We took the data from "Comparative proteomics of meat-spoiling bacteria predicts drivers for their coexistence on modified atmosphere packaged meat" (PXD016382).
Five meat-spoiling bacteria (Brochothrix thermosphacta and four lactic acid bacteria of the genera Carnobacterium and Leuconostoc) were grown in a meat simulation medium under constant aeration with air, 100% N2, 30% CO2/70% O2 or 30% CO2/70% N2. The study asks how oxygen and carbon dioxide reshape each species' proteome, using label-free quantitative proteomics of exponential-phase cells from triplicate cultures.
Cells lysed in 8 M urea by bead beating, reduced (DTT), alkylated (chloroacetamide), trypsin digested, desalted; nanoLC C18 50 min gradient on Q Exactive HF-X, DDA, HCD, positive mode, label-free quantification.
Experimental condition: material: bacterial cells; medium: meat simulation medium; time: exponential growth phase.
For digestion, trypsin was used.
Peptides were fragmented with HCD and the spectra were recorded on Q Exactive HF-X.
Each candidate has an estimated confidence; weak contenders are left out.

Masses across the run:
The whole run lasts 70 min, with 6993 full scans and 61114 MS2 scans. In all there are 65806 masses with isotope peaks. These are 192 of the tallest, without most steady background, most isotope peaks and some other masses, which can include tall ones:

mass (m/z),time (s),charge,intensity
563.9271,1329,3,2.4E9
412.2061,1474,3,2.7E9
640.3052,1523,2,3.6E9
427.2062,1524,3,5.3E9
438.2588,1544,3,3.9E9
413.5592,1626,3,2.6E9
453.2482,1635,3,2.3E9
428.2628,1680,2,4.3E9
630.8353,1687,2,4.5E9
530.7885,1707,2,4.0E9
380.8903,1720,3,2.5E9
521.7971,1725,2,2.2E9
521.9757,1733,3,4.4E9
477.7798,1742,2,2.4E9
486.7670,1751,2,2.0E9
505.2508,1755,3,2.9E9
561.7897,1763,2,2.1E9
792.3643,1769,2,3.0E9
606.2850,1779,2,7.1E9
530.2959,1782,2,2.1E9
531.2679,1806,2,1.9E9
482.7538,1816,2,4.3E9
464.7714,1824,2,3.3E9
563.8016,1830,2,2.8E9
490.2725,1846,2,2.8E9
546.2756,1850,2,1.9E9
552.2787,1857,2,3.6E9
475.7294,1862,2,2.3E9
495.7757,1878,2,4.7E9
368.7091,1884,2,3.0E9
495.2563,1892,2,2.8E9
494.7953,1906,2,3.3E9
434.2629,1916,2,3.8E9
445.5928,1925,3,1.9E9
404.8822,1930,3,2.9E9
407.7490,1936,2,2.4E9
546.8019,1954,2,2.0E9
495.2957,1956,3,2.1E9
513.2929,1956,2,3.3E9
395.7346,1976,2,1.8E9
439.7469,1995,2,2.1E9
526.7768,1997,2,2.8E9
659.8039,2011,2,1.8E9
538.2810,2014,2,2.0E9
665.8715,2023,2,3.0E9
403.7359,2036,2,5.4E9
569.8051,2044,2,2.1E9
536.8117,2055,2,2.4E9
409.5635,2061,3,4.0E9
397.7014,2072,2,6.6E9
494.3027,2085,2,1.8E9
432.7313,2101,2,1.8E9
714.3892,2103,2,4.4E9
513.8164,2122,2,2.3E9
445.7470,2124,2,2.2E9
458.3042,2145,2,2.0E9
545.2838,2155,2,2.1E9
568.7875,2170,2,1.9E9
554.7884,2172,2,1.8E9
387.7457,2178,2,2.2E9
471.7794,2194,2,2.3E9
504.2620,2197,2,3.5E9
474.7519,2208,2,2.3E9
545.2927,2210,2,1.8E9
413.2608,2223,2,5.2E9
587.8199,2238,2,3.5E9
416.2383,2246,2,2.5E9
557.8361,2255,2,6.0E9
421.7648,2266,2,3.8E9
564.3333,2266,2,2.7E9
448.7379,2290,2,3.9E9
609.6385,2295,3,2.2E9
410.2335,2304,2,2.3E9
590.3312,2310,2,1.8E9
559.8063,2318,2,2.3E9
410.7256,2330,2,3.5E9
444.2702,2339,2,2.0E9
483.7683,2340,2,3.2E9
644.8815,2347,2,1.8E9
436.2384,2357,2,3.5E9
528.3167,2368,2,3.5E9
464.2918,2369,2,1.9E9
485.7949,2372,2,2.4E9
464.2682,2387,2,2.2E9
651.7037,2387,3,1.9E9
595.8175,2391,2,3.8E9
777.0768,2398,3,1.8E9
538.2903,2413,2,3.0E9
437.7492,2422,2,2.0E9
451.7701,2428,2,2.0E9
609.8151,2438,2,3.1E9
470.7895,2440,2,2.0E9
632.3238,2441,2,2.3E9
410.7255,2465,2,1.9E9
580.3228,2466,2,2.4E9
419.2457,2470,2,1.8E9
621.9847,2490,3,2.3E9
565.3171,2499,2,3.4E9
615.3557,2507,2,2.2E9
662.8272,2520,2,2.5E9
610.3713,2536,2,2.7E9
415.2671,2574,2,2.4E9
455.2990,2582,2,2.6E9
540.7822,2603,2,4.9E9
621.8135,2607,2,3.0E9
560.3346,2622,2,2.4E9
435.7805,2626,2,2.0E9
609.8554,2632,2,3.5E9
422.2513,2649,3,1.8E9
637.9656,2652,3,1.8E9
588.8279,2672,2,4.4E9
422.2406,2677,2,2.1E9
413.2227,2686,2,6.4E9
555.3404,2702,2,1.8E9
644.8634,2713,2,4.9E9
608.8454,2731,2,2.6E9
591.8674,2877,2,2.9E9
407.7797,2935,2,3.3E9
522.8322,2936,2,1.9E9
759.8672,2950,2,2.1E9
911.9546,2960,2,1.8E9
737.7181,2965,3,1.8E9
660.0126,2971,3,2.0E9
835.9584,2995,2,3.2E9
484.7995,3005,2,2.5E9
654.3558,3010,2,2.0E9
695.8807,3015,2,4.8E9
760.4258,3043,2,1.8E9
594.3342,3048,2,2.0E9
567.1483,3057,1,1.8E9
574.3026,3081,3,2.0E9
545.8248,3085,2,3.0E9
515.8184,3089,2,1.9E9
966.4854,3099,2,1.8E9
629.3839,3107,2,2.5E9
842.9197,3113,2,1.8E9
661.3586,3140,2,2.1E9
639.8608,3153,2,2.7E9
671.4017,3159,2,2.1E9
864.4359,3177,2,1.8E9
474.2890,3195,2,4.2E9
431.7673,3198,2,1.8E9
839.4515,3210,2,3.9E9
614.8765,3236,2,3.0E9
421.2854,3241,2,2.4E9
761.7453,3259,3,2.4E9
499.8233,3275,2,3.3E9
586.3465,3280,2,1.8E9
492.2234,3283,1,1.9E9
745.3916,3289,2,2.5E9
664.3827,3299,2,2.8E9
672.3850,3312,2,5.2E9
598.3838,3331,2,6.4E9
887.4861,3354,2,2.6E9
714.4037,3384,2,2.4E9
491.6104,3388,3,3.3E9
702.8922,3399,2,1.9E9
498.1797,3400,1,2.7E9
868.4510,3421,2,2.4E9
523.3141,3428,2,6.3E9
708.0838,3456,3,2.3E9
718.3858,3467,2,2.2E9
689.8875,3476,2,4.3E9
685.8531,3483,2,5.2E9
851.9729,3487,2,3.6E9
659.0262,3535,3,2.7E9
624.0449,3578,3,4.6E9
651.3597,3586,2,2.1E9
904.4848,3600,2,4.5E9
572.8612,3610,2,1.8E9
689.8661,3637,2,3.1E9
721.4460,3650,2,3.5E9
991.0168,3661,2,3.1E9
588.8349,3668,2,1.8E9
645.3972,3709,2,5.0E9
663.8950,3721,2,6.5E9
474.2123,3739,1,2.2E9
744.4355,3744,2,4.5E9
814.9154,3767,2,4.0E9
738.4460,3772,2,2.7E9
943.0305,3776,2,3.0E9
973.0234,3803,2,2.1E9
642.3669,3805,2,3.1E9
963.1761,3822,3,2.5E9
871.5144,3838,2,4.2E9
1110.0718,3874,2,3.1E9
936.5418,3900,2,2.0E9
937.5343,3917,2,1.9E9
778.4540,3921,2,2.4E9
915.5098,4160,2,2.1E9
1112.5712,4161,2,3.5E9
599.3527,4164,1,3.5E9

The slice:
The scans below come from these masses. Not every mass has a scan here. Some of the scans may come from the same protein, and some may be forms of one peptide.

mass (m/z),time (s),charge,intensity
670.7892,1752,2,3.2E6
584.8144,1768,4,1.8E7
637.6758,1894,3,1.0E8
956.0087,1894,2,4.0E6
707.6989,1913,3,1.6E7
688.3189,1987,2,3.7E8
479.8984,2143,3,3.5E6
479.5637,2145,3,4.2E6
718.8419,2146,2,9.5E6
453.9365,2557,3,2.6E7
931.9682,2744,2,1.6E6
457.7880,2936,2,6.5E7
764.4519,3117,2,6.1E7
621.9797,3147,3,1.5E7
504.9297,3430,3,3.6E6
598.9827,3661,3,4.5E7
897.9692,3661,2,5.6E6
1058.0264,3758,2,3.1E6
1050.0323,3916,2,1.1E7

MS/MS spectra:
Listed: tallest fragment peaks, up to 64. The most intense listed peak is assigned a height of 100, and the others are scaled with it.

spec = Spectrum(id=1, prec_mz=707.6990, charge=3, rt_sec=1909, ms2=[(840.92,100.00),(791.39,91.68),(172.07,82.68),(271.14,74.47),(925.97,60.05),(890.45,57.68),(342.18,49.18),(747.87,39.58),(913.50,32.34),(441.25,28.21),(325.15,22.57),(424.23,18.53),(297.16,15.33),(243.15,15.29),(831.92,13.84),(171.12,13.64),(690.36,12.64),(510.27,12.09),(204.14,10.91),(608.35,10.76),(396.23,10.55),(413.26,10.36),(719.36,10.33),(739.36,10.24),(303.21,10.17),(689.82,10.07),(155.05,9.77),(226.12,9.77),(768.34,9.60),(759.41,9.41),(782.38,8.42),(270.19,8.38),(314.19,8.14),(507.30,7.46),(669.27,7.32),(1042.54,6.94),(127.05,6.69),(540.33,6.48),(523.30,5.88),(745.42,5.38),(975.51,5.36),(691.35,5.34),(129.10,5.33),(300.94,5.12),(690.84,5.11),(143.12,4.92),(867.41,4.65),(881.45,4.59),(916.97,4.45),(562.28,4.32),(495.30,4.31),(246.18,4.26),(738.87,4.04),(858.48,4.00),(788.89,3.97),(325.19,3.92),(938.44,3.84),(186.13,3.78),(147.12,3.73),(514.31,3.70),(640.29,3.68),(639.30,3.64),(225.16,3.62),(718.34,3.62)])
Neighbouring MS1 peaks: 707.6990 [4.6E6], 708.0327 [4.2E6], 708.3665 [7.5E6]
Fragment matches: y(1) 147.12 | y(2) 204.14 | y(3) 303.21 | y(5) 507.30 | y(6) 608.35 | y(9) 913.50 | y(10) 1042.54 | y(14)²⁺ 690.84 | y(15)²⁺ 719.36 | y(16)²⁺ 747.87 | y(17)²⁺ 791.39 | y(18)²⁺ 840.92 | y(19)²⁺ 890.45 | y(20)²⁺ 925.97 | y(21)²⁺ 975.51 | b(2) 172.07 | b(3) 271.14 | b(4) 342.18 | b(5) 441.25 | b(6) 540.33 | y(1)-H2O 129.10 | y(2)-H2O 186.13 | y(16)-H2O²⁺ 738.87 | y(16)-NH3²⁺ 739.36 | y(17)-H2O²⁺ 782.38 | y(18)-H2O²⁺ 831.92 | y(19)-H2O²⁺ 881.45 | y(20)-H2O²⁺ 916.97 | b(2)-NH3 155.05 | b(4)-NH3 325.15 | b(5)-NH3 424.23 | b(6)-NH3 523.30 | a(3) 243.15 | a(4) 314.19 | a(5) 413.26 | internal-VA-CO 143.12 | internal-VA 171.12 | internal-VAV 270.19 | y(14)²⁺ iso1 691.35
Peptide: GNVAVVSGGGSGHEPAHTGFVGK
Est. probability: 99%
Other possibilities: -
Source protein: DhaKLM operon coactivator DhaQ (CKN69_02435, A0A7Z8CZH8)

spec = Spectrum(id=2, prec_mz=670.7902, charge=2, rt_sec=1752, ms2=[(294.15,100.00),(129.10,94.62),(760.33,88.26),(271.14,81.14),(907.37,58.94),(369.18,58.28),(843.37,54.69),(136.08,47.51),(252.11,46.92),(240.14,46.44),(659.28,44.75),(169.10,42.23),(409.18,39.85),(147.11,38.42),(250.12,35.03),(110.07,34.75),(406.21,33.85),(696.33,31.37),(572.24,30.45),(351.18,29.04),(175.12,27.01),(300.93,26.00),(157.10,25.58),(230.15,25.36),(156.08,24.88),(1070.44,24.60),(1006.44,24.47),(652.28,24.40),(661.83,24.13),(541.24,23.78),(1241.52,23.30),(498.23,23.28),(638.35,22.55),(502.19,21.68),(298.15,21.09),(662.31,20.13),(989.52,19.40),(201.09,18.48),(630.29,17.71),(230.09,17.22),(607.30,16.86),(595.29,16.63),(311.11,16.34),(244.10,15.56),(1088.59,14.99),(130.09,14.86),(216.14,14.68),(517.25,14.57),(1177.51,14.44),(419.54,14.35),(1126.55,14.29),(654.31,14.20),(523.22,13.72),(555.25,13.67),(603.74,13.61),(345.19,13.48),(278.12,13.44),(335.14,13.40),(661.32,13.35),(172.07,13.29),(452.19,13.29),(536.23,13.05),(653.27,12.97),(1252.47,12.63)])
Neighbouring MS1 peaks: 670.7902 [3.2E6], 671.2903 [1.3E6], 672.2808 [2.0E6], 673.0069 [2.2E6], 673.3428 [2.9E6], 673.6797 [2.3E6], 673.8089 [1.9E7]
Fragment matches: y(1) 147.11 | y(2) 294.15 | y(3) 409.18 | y(4) 572.24 | y(5) 659.28 | y(6) 760.33 | y(7) 907.37 | y(8) 1070.44 | b(2) 157.10 | b(3) 271.14 | y(1)-NH3 130.09 | y(2)-CH4SO 230.15 | y(5)-CH4SO 595.29 | y(6)-CH4SO 696.33 | y(7)-CH4SO 843.37 | b(5)-CH4SO 517.25 | a(2) 129.10 | internal-GNY 335.14 | imm(Y) 136.08
Peptide: VGNYM[Oxidation]TSYDM[Oxidation]K
Est. probability: 99%
Other possibilities: -
Source protein: DhaKLM operon coactivator DhaQ (CKN69_02435, A0A7Z8CZH8)

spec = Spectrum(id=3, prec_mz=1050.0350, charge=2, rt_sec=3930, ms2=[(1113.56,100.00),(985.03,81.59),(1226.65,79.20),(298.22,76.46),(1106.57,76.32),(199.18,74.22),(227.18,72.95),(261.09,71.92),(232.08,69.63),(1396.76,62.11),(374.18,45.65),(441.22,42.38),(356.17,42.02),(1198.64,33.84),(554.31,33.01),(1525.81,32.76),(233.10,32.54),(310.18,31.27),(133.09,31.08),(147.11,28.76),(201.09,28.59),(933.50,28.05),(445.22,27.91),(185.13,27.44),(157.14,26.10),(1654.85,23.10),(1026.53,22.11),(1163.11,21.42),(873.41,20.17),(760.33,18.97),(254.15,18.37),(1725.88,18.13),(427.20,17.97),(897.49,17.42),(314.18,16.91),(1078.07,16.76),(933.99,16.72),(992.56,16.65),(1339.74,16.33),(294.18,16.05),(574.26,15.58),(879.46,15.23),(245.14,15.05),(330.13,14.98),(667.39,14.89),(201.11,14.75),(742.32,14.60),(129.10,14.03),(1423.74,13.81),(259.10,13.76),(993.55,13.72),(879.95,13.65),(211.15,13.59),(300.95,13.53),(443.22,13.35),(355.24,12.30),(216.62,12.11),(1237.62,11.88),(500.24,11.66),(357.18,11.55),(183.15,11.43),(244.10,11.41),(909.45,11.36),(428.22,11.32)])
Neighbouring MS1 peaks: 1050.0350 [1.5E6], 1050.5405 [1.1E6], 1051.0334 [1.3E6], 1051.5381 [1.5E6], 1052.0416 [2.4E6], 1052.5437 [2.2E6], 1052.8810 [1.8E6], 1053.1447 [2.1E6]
Fragment matches: y(1) 147.11 | y(2) 310.18 | y(3) 441.22 | y(4) 554.31 | y(5) 667.39 | y(7) 897.49 | y(8) 1026.53 | y(9) 1113.56 | y(10) 1226.65 | y(11) 1339.74 | y(12) 1396.76 | y(13) 1525.81 | y(14) 1654.85 | y(15) 1725.88 | b(2) 261.09 | b(3) 374.18 | b(4) 445.22 | b(5) 574.26 | b(7) 760.33 | b(8) 873.41 | y(1)-H2O 129.10 | b(3)-H2O 356.17 | b(4)-H2O 427.20 | b(7)-H2O 742.32 | a(2) 233.10 | internal-LA-CO 157.14 | internal-LA 185.13 | internal-LL-CO 199.18 | internal-AE 201.09 | internal-LL 227.18 | internal-ML 245.14 | internal-EE 259.10 | internal-LAE 314.18 | internal-AEE 330.13 | internal-LAEE 443.22
Peptide: EMLAEEGLLSETELLMYK
Est. probability: 99%
Other possibilities: -
Source protein: Mini-ribonuclease 3 (mrnC, A0A2R7ZQV2)

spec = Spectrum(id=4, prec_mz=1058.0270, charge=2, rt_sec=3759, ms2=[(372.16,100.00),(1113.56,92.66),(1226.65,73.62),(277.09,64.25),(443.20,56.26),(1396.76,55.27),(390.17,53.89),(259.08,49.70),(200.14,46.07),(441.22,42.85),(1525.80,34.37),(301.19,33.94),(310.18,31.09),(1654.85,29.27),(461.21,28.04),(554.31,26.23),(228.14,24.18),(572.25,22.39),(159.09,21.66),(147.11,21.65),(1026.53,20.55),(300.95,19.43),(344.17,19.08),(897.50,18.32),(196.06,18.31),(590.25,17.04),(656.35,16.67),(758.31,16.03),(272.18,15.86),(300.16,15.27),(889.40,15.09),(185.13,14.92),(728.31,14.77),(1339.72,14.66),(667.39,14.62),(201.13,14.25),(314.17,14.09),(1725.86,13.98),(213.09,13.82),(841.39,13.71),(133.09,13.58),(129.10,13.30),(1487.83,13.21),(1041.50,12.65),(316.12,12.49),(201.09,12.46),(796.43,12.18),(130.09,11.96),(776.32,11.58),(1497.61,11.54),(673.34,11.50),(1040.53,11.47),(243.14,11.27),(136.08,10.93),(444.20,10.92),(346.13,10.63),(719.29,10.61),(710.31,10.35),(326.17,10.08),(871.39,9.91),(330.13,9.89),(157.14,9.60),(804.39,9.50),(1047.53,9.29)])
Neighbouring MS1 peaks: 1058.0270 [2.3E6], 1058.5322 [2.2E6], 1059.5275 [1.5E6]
Against scan 3, this peptide measures about 15.98 Da heavier. The peaks in common include scan 3's y(5), y(7), y(8), y(9), y(10), y(12), y(13) and y(14). Moved by the same mass: that scan's b(4) to 461.21, b(5) to 590.25, b(7) to 776.32, b(8) to 889.40.
Fragment matches: y(1) 147.11 | y(2) 310.18 | y(3) 441.22 | y(4) 554.31 | y(5) 667.39 | y(6) 796.43 | y(7) 897.50 | y(8) 1026.53 | y(9) 1113.56 | y(10) 1226.65 | y(12) 1396.76 | y(13) 1525.80 | y(14) 1654.85 | b(2) 277.09 | b(3) 390.17 | b(4) 461.21 | b(5) 590.25 | b(6) 719.29 | b(7) 776.32 | b(8) 889.40 | y(1)-H2O 129.10 | y(1)-NH3 130.09 | b(2)-CH4SO 213.09 | b(2)-H2O 259.08 | b(3)-CH4SO 326.17 | b(3)-H2O 372.16 | b(4)-H2O 443.20 | b(5)-H2O 572.25 | b(7)-H2O 758.31 | b(8)-H2O 871.39 | internal-LA-CO 157.14 | internal-LA 185.13 | internal-AE 201.09 | internal-LS 201.13 | internal-EL 243.14 | internal-EGL 300.16 | internal-LAE 314.17 | internal-EEG 316.12 | internal-AEE 330.13 | imm(Y) 136.08
Peptide: EM[Oxidation]LAEEGLLSETELLMYK
Est. probability: 99%
Other possibilities: -
Source protein: Mini-ribonuclease 3 (mrnC, A0A2R7ZQV2)

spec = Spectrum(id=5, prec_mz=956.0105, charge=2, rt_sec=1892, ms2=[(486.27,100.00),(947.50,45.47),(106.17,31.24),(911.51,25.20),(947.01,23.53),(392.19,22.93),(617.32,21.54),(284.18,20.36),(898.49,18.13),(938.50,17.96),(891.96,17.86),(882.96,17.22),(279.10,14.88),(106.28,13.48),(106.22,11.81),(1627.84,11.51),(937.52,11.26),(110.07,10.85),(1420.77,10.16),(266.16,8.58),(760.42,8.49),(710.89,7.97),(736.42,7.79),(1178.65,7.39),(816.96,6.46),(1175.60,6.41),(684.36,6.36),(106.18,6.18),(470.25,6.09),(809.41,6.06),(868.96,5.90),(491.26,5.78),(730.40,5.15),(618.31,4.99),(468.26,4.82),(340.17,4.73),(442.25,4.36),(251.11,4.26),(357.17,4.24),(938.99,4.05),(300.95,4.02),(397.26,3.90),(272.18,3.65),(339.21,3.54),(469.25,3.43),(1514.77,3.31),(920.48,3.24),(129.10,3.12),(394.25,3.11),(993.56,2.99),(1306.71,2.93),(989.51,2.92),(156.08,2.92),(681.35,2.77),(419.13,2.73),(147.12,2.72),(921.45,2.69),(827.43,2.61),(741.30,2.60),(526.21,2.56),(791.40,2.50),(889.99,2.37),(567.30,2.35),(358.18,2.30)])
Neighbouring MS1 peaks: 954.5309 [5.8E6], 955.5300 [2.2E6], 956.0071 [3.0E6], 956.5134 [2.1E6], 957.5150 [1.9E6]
Fragment matches: y(1) 147.12 | y(2) 284.18 | y(3) 397.26 | y(6) 736.42 | y(8) 993.56 | y(10) 1178.65 | y(11) 1306.71 | y(12) 1420.77 | y(12)²⁺ 710.89 | y(13)²⁺ 760.42 | y(14)²⁺ 816.96 | y(15)²⁺ 898.49 | b(2) 279.10 | b(3) 392.19 | b(4) 491.26 | b(10) 1175.60 | b(13) 1514.77 | b(14) 1627.84 | b(15)²⁺ 882.96 | y(1)-H2O 129.10 | y(2)-H2O 266.16 | y(15)-NH3²⁺ 889.99 | a(2) 251.11 | precursor-H2O²⁺ 947.01 | precursor-NH3²⁺ 947.50 | internal-PNQ 340.17 | imm(H) 110.07
Peptide: DYLVNQGQTRPNQLHK
Est. probability: 99%
Other possibilities: -
Source protein: Mini-ribonuclease 3 (mrnC, A0A2R7ZQV2)

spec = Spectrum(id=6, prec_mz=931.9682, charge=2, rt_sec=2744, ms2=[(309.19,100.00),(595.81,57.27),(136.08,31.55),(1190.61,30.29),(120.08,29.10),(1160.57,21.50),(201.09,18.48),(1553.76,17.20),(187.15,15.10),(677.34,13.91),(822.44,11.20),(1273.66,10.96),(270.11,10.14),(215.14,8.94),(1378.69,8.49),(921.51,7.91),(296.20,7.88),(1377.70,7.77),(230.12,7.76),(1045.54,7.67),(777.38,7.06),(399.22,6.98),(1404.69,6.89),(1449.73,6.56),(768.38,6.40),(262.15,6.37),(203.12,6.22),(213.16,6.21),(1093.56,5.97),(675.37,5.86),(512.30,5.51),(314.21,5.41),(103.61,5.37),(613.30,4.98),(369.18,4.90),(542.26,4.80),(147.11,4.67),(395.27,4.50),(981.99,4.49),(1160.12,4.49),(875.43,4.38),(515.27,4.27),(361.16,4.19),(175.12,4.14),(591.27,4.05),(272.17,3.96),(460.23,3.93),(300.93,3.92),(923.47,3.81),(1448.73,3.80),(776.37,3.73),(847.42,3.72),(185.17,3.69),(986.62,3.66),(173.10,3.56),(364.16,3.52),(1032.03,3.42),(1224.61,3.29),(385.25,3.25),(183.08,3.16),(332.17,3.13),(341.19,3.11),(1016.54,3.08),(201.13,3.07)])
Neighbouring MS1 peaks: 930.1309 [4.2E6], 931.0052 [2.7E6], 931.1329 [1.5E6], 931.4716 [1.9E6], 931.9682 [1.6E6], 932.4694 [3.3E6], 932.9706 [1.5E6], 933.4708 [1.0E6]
Fragment matches: y(1) 147.11 | y(4) 542.26 | y(5) 613.30 | y(6) 776.37 | y(7) 875.43 | y(9) 1045.54 | b(3) 332.17 | b(4) 460.23 | b(5) 591.27 | a(2) 203.12 | precursor-NH3²⁺ 923.47 | imm(Y) 136.08
Peptide: MVTQMLNGIVYAHEEK
Est. probability: 90%
Other possibilities: -
Source protein: DhaKLM operon coactivator DhaQ (CKN69_02435, A0A7Z8CZH8)

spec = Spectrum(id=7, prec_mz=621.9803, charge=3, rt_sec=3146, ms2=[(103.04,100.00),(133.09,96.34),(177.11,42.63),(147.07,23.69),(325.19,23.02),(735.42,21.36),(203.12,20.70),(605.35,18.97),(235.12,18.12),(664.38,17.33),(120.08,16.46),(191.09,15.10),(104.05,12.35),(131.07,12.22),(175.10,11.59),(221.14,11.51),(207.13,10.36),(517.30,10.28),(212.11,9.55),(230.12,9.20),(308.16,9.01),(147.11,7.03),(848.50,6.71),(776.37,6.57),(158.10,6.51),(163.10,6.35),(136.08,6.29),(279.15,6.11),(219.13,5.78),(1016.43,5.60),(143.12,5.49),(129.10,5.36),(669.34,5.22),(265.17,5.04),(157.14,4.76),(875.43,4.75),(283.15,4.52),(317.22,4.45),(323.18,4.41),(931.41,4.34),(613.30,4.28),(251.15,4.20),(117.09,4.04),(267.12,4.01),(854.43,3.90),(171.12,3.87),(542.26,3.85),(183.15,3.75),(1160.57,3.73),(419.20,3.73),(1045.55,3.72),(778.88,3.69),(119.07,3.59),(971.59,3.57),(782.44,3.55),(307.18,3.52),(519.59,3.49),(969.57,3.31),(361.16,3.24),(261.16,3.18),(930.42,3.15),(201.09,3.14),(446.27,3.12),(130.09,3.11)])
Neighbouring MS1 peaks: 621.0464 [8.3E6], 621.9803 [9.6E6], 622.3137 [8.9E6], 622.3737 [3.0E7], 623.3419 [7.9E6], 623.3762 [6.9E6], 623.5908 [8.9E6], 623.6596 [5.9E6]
Compared with scan 6, this peptide measures about 1.00 Da heavier. Recurring here: scan 6's y(1), y(4), y(5), y(6), y(7) and y(9).
Fragment matches: y(1) 147.11 | y(4) 542.26 | y(5) 613.30 | y(6) 776.37 | y(7) 875.43 | y(9) 1045.55 | y(10) 1160.57 | y(1)-H2O 129.10 | y(1)-NH3 130.09 | a(2) 203.12 | imm(M) 104.05 | imm(Y) 136.08
Peptide: MVTQMLN[Deamidated]GIVYAHEEK
Est. probability: 90%
Other possibilities: -
Source protein: DhaKLM operon coactivator DhaQ (CKN69_02435, A0A7Z8CZH8)

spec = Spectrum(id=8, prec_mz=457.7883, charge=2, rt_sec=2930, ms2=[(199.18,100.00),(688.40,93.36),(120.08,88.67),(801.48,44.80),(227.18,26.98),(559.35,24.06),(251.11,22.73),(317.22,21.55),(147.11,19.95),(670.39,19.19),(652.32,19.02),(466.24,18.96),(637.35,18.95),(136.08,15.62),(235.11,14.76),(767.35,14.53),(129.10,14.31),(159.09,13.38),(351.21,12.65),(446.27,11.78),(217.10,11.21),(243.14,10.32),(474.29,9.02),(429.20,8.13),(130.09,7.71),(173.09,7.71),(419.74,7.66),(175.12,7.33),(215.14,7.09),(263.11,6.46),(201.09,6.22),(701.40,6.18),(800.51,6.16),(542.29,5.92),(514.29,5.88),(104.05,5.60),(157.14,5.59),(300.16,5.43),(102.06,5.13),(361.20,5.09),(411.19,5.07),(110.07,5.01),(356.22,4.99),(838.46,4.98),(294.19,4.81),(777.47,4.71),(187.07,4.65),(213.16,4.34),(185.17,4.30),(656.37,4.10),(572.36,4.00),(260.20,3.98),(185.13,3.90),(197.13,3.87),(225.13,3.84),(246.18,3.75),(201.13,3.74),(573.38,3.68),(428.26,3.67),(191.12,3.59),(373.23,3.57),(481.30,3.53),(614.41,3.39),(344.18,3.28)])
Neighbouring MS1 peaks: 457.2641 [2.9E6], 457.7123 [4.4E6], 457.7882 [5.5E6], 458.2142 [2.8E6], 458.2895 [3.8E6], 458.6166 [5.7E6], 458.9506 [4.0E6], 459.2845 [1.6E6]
Fragment matches: y(1) 147.11 | y(2) 260.20 | y(3) 317.22 | y(4) 446.27 | y(5) 559.35 | y(6) 688.40 | y(7) 801.48 | b(2) 227.18 | b(3) 356.22 | y(1)-H2O 129.10 | y(1)-NH3 130.09 | y(4)-H2O 428.26 | y(6)-H2O 670.39 | a(2) 199.18 | internal-EG 187.07 | internal-LE-CO 215.14 | internal-LE-H2O 225.13 | internal-LE 243.14 | imm(E) 102.06
Peptide: LLELEGIK
Est. probability: 99%
Other possibilities: -
Source protein: DhaKLM operon coactivator DhaQ (CKN69_02435, A0A7Z8CZH8)
Another precursor seems to contribute: AEVLALYLKPTR/3 at m/z 458.62, with y(1) 175.12 | b(2) 201.09 | b(3) 300.16 | y(3) 373.23 | y(5) 614.41 | y(6) 777.47

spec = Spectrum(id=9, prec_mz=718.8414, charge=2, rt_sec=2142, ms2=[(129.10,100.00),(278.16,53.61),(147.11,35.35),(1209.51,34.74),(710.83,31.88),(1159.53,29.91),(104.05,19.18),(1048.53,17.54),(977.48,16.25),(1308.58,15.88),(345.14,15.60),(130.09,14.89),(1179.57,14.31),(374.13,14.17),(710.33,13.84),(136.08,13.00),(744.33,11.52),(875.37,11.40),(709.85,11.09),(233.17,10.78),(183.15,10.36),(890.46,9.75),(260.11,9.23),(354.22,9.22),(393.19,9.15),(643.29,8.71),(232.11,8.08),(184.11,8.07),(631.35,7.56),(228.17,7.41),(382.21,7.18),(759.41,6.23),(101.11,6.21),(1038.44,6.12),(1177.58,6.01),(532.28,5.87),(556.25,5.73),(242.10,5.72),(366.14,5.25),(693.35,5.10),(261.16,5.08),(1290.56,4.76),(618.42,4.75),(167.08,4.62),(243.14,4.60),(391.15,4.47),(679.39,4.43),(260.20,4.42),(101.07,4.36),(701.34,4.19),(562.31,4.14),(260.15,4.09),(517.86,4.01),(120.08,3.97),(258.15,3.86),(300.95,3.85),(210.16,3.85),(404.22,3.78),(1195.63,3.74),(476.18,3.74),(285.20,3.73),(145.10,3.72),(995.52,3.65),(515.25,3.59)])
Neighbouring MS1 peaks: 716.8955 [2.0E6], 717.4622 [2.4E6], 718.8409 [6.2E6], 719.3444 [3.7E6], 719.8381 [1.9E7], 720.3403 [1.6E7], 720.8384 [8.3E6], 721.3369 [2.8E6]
Fragment matches: y(1) 147.11 | y(2) 278.16 | y(3) 393.19 | y(4) 556.25 | y(5) 643.29 | y(6) 744.33 | y(7) 875.37 | y(8) 1038.44 | y(10) 1209.51 | y(11) 1308.58 | b(2) 228.17 | b(3) 285.20 | b(5) 562.31 | b(6) 693.35 | b(10) 1159.53 | b(11) 1290.56 | y(1)-H2O 129.10 | y(1)-NH3 130.09 | y(2)-H2O 260.15 | b(2)-H2O 210.16 | b(4)-NH3 382.21 | a(1) 101.11 | precursor-NH3²⁺ 710.33 | imm(M) 104.05 | imm(Y) 136.08
Peptide: KVGNYMTSYDMK
Est. probability: 99%
Other possibilities: -
Source protein: DhaKLM operon coactivator DhaQ (CKN69_02435, A0A7Z8CZH8)
Another precursor seems to contribute: QMMASMQVQQEK/2 at m/z 719.84, with b(2) 260.11 | b(3) 391.15 | y(3) 404.22 | y(4) 532.28 | y(5) 631.35 | y(6) 759.41 | y(7) 890.46 | y(8) 977.48 | y(9) 1048.53 | y(10) 1179.57

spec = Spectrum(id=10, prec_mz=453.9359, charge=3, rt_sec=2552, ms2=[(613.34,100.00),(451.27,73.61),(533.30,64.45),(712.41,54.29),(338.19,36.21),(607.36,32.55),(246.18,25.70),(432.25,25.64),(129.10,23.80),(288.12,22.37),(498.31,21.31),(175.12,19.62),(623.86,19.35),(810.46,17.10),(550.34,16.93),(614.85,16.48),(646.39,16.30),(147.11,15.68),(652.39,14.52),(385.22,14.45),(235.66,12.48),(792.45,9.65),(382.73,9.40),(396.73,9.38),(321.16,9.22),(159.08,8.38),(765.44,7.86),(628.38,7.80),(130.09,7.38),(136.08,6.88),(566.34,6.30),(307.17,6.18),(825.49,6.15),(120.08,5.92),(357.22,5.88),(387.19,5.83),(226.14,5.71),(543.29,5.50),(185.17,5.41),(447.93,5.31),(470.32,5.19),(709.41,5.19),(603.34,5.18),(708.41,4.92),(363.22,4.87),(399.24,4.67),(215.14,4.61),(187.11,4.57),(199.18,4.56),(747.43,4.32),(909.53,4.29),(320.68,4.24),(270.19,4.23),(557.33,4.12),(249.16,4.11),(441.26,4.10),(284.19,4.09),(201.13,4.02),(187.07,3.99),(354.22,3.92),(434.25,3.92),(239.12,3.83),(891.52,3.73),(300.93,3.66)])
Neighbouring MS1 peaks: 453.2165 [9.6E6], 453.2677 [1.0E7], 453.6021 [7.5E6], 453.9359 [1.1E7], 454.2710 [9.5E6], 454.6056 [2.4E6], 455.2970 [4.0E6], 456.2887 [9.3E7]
Fragment matches: y(1) 175.12 | y(2) 338.19 | y(3) 451.27 | y(3)²⁺ 226.14 | y(4) 550.34 | y(5) 607.36 | y(6) 708.41 | y(7) 765.44 | y(10)²⁺ 566.34 | y(11)²⁺ 623.86 | b(3) 385.22 | b(4) 498.31 | b(6) 652.39 | b(8) 810.46 | b(9) 909.53 | y(2)-NH3 321.16 | y(3)-NH3 434.25 | y(7)-H2O 747.43 | y(10)-H2O²⁺ 557.33 | y(11)-H2O²⁺ 614.85 | b(8)-H2O 792.45 | b(8)-H2O²⁺ 396.73 | b(9)-H2O 891.52 | a(2) 201.13 | a(4) 470.32 | precursor-H2O³⁺ 447.93 | internal-GT 159.08 | internal-RL 270.19 | imm(Y) 136.08
Peptide: LDRLPGTGVIYR
Est. probability: 99%
Other possibilities: -
Source protein: DhaKLM operon coactivator DhaQ (CKN69_02435, A0A7Z8CZH8)

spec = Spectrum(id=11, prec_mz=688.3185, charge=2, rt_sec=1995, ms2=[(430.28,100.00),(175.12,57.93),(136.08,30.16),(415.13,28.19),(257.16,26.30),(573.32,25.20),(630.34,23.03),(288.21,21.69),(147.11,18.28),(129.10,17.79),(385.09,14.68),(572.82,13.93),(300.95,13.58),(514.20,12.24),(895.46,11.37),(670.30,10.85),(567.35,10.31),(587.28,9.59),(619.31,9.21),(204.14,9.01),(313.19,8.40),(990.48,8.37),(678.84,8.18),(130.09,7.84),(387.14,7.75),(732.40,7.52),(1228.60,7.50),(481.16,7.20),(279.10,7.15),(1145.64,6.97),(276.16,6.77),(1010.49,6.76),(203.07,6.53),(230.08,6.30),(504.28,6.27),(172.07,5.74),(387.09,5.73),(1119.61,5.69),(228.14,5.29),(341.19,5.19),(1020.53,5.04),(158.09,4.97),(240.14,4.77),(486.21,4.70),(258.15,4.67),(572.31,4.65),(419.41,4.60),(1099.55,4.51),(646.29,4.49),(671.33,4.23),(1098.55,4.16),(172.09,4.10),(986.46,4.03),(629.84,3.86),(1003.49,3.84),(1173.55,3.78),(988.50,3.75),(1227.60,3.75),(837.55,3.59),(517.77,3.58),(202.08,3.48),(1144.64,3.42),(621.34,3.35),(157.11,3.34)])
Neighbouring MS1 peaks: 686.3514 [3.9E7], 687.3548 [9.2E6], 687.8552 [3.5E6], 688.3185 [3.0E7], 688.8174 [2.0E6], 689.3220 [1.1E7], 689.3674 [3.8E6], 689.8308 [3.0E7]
Fragment matches: y(1) 147.11 | y(2) 276.16 | y(7) 895.46 | y(8) 1010.49 | b(2) 279.10 | b(4) 481.16 | y(1)-H2O 129.10 | y(1)-NH3 130.09 | y(2)-H2O 258.15 | imm(Y) 136.08
Peptide: DYSDVFEMIEK
Est. probability: 80%
Other possibilities: none of these (confidence 20%)
Source protein: HEPN AbiU2-like domain-containing protein (C122C_0728, A0ABM9V4Y3, Leuconostoc gasicomitatum), if the peptide is right

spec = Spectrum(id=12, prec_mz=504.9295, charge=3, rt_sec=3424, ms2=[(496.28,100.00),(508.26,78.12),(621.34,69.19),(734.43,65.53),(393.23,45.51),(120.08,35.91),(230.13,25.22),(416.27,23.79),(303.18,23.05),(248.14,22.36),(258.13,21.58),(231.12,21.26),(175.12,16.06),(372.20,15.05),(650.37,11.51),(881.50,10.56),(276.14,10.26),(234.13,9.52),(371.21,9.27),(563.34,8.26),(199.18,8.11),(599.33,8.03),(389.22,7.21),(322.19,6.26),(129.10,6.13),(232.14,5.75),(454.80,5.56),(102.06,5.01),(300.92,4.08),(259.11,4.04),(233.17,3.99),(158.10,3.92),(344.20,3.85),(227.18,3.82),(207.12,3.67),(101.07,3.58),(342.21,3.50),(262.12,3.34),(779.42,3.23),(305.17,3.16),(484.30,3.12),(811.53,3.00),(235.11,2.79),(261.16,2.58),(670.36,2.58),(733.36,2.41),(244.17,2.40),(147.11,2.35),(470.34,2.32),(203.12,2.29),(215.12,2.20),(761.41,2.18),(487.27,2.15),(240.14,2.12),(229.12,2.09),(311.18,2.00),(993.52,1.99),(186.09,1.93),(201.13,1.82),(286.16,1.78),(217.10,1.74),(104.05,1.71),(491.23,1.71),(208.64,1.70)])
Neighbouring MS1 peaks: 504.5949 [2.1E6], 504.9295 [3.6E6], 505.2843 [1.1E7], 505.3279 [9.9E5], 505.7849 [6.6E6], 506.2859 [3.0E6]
Fragment matches: y(1) 175.12 | y(2) 232.14 | y(3) 303.18 | y(4) 416.27 | y(4)²⁺ 208.64 | y(5) 563.34 | y(6) 650.37 | y(7) 779.42 | y(9) 993.52 | b(2) 262.12 | b(6) 733.36 | y(1)-NH3 158.10 | y(2)-NH3 215.12 | y(3)-NH3 286.16 | y(7)-H2O 761.41 | a(2) 234.13 | internal-FLAG 389.22 | imm(E) 102.06 | imm(F) 120.08
Peptide: NFEKDVESFLAGR at M+1
Est. probability: 99%
Other possibilities: -
Source protein: DhaKLM operon coactivator DhaQ (CKN69_02435, A0A7Z8CZH8)

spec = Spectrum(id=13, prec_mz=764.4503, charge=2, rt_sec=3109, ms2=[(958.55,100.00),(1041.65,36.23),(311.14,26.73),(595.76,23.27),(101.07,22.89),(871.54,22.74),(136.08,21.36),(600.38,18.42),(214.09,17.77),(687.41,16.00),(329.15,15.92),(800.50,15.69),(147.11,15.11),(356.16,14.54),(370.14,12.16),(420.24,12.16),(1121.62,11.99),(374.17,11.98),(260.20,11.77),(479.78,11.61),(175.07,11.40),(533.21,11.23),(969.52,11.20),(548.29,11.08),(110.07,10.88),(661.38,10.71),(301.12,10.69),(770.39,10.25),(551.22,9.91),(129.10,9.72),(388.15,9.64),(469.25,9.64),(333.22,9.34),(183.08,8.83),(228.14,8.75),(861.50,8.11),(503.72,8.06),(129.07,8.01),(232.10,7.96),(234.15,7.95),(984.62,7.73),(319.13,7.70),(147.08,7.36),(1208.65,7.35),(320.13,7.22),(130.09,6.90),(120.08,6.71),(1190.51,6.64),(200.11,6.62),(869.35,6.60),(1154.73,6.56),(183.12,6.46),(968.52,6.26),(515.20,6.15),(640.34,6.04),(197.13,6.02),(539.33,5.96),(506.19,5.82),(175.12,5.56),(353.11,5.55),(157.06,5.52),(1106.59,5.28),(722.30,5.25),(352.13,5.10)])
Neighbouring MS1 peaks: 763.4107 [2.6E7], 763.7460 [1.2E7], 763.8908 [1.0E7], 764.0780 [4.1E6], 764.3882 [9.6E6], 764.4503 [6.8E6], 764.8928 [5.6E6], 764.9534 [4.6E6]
Fragment matches: y(1) 147.11 | y(2) 234.15 | y(3) 333.22 | y(6) 600.38 | y(7) 687.41 | y(8) 800.50 | y(9) 871.54 | y(10) 984.62 | y(11) 1041.65 | y(12) 1154.73 | b(4) 374.17 | y(1)-H2O 129.10 | y(1)-NH3 130.09 | b(4)-H2O 356.16 | b(5)-H2O 469.25 | b(7)-NH3 640.34
Peptide: ASNTLGLALSPAVVSK
Est. probability: 99%
Other possibilities: -
Source protein: DhaKLM operon coactivator DhaQ (CKN69_02435, A0A7Z8CZH8)
Another precursor seems to contribute: SSGSSYPSLLQC[Carbamidomethyl]LK/2 at m/z 763.89, with b(2) 175.07 | b(3) 232.10 | y(2) 260.20 | b(4) 319.13 | y(3) 420.24 | y(4) 548.29 | y(5) 661.38 | y(7) 861.50 | y(8) 958.55 | y(9) 1121.62 | y(10) 1208.65

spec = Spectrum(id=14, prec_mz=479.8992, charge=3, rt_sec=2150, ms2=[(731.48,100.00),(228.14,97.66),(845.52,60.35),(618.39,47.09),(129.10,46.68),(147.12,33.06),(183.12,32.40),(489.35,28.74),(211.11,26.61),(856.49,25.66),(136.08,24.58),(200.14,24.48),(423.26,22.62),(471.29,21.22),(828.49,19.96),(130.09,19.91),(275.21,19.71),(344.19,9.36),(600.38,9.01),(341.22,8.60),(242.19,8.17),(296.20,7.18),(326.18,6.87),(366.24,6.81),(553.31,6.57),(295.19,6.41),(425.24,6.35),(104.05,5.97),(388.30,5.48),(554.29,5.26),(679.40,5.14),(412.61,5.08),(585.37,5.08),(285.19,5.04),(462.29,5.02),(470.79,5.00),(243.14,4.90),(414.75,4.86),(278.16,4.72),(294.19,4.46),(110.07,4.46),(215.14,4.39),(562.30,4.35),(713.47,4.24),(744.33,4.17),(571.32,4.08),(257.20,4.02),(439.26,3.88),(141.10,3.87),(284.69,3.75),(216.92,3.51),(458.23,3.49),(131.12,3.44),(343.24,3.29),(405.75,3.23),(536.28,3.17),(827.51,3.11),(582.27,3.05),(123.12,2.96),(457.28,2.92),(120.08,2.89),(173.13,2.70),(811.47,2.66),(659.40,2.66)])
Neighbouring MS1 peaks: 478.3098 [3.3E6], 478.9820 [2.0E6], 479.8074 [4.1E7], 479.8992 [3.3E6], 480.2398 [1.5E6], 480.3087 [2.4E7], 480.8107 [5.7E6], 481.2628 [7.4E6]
Fragment matches: y(1) 147.12 | y(2) 278.16 | y(6) 744.33 | b(3) 285.19 | b(5) 562.30 | y(1)-H2O 129.10 | y(1)-NH3 130.09 | a(3) 257.20 | imm(M) 104.05 | imm(Y) 136.08
Peptide: KVGNYMTSYDMK at M+1
Est. probability: 65%
Other possibilities: none of these (confidence 35%)
Source protein: DhaKLM operon coactivator DhaQ (CKN69_02435, A0A7Z8CZH8), if the peptide is right

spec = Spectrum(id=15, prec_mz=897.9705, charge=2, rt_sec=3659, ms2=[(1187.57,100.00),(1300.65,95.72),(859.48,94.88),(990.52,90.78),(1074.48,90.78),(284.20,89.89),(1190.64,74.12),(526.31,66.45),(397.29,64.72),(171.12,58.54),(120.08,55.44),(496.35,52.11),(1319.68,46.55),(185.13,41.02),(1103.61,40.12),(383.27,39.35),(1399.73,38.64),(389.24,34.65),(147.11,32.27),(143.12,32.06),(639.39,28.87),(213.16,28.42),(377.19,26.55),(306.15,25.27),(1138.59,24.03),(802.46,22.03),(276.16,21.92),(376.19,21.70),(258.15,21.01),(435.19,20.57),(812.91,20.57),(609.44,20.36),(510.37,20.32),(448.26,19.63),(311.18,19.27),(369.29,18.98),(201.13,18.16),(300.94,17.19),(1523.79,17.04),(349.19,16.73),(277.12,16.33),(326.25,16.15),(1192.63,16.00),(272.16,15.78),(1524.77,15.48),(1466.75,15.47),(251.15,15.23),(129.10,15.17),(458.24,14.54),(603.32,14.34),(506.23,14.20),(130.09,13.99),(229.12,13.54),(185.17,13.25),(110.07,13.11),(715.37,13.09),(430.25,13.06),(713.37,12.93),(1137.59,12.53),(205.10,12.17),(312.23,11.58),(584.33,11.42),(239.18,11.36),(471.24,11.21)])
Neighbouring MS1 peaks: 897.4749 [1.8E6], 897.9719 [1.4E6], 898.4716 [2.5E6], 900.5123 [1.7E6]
Fragment matches: y(1) 147.11 | y(2) 276.16 | y(3) 389.24 | y(4) 526.31 | y(5) 639.39 | y(6) 802.46 | y(7) 859.48 | y(8) 990.52 | y(9) 1103.61 | y(10) 1190.64 | y(11) 1319.68 | y(12) 1466.75 | y(14)²⁺ 812.91 | b(2) 171.12 | b(3) 272.16 | y(1)-H2O 129.10 | y(1)-NH3 130.09 | y(2)-H2O 258.15 | b(4)-H2O 311.18 | b(5)-H2O 458.24 | a(2) 143.12 | internal-SL 201.13 | internal-GF 205.10 | internal-LH 251.15 | internal-FE 277.12 | internal-TGF 306.15 | internal-ATGF 377.19 | internal-TGFE 435.19 | imm(H) 110.07 | imm(F) 120.08
Peptide: VATGFESLMGYLHLEK
Est. probability: 99%
Other possibilities: -
Source protein: Mini-ribonuclease 3 (mrnC, A0A2R7ZQV2)

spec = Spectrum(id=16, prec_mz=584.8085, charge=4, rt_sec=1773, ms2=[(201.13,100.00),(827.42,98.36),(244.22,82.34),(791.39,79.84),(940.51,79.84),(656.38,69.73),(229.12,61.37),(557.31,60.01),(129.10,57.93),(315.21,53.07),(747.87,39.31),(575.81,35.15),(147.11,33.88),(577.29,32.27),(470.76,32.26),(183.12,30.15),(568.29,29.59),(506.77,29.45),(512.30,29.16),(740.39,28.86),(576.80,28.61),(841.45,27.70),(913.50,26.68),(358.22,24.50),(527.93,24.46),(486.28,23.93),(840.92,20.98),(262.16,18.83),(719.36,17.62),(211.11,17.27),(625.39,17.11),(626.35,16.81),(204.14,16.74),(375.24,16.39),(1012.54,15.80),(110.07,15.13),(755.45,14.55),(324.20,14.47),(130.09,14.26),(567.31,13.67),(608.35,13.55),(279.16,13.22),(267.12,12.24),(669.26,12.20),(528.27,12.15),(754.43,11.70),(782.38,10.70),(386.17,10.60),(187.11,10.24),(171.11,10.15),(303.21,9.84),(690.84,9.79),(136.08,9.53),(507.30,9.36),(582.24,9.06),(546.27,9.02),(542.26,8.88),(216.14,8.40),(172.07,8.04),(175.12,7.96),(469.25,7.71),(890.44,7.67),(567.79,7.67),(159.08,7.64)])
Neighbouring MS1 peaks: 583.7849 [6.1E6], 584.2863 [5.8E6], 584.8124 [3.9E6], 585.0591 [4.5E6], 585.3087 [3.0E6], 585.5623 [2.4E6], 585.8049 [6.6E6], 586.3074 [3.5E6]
Against scan 1, this peptide measures about 215.13 Da heavier. Recurring here: that scan's y(5), y(6), y(9), y(14)²⁺, y(15)²⁺, y(16)²⁺, y(17)²⁺ and y(18)²⁺. Moved by the same mass: scan 1's b(3) to 486.28 (b(5) here), b(4) to 557.31 (b(6) here), b(5) to 656.38 (b(7) here), b(6) to 755.45 (b(8) here).
Fragment matches: y(1) 147.11 | y(2) 204.14 | y(3) 303.21 | y(5) 507.30 | y(6) 608.35 | y(9) 913.50 | y(14)²⁺ 690.84 | y(15)²⁺ 719.36 | y(16)²⁺ 747.87 | y(17)²⁺ 791.39 | y(17)³⁺ 527.93 | y(18)²⁺ 840.92 | b(2) 216.14 | b(5) 486.28 | b(6) 557.31 | b(6)²⁺ 279.16 | b(7) 656.38 | b(8) 755.45 | y(1)-H2O 129.10 | y(1)-NH3 130.09 | y(2)-NH3 187.11 | y(17)-H2O²⁺ 782.38 | b(5)-NH3 469.25 | internal-GGG 172.07 | imm(H) 110.07
Peptide: SKGNVAVVSGGGSGHEPAHTGFVGK
Est. probability: 99%
Other possibilities: -
Source protein: DhaKLM operon coactivator DhaQ (CKN69_02435, A0A7Z8CZH8)

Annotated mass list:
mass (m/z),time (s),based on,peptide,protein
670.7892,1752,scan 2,VGNYM[Oxidation]TSYDM[Oxidation]K,DhaKLM operon coactivator DhaQ (A0A7Z8CZH8)
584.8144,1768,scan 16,SKGNVAVVSGGGSGHEPAHTGFVGK,DhaKLM operon coactivator DhaQ (A0A7Z8CZH8)
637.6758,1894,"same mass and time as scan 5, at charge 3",DYLVNQGQTRPNQLHK,mrnC
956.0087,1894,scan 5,DYLVNQGQTRPNQLHK,mrnC
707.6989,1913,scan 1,GNVAVVSGGGSGHEPAHTGFVGK,DhaKLM operon coactivator DhaQ (A0A7Z8CZH8)
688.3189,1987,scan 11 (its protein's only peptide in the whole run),DYSDVFEMIEK (uncertain),"HEPN AbiU2-like domain-containing protein (A0ABM9V4Y3), if the peptide is right (rests on one peptide)"
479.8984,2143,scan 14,KVGNYMTSYDMK at M+1 (uncertain),"DhaKLM operon coactivator DhaQ (A0A7Z8CZH8), if the peptide is right"
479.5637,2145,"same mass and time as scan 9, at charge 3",KVGNYMTSYDMK,DhaKLM operon coactivator DhaQ (A0A7Z8CZH8)
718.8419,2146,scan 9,KVGNYMTSYDMK,DhaKLM operon coactivator DhaQ (A0A7Z8CZH8)
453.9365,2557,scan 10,LDRLPGTGVIYR,DhaKLM operon coactivator DhaQ (A0A7Z8CZH8)
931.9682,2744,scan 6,MVTQMLNGIVYAHEEK,DhaKLM operon coactivator DhaQ (A0A7Z8CZH8)
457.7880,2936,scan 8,LLELEGIK,DhaKLM operon coactivator DhaQ (A0A7Z8CZH8)
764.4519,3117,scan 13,ASNTLGLALSPAVVSK,DhaKLM operon coactivator DhaQ (A0A7Z8CZH8)
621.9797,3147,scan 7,MVTQMLN[Deamidated]GIVYAHEEK,DhaKLM operon coactivator DhaQ (A0A7Z8CZH8)
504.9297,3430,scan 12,NFEKDVESFLAGR at M+1,DhaKLM operon coactivator DhaQ (A0A7Z8CZH8)
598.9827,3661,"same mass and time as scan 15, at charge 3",VATGFESLMGYLHLEK,mrnC
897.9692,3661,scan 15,VATGFESLMGYLHLEK,mrnC
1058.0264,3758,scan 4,EM[Oxidation]LAEEGLLSETELLMYK,mrnC
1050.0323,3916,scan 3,EMLAEEGLLSETELLMYK,mrnC

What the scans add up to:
- Scans 1, 2, 6, 7, 8, 9, 10, 12, 13 and 16: 9 peptides of DhaKLM operon coactivator DhaQ (CKN69_02435, A0A7Z8CZH8). These scans cover residues 11-38, 42-66, 105-117, 183-198, 279-286 and 291-302 of its 329 residues. Scan 14 may belong here too.
- Scans 3, 4, 5 and 15: 3 peptides of Mini-ribonuclease 3 (mrnC, A0A2R7ZQV2). These scans cover residues 41-56, 73-90 and 111-126 of its 149 residues.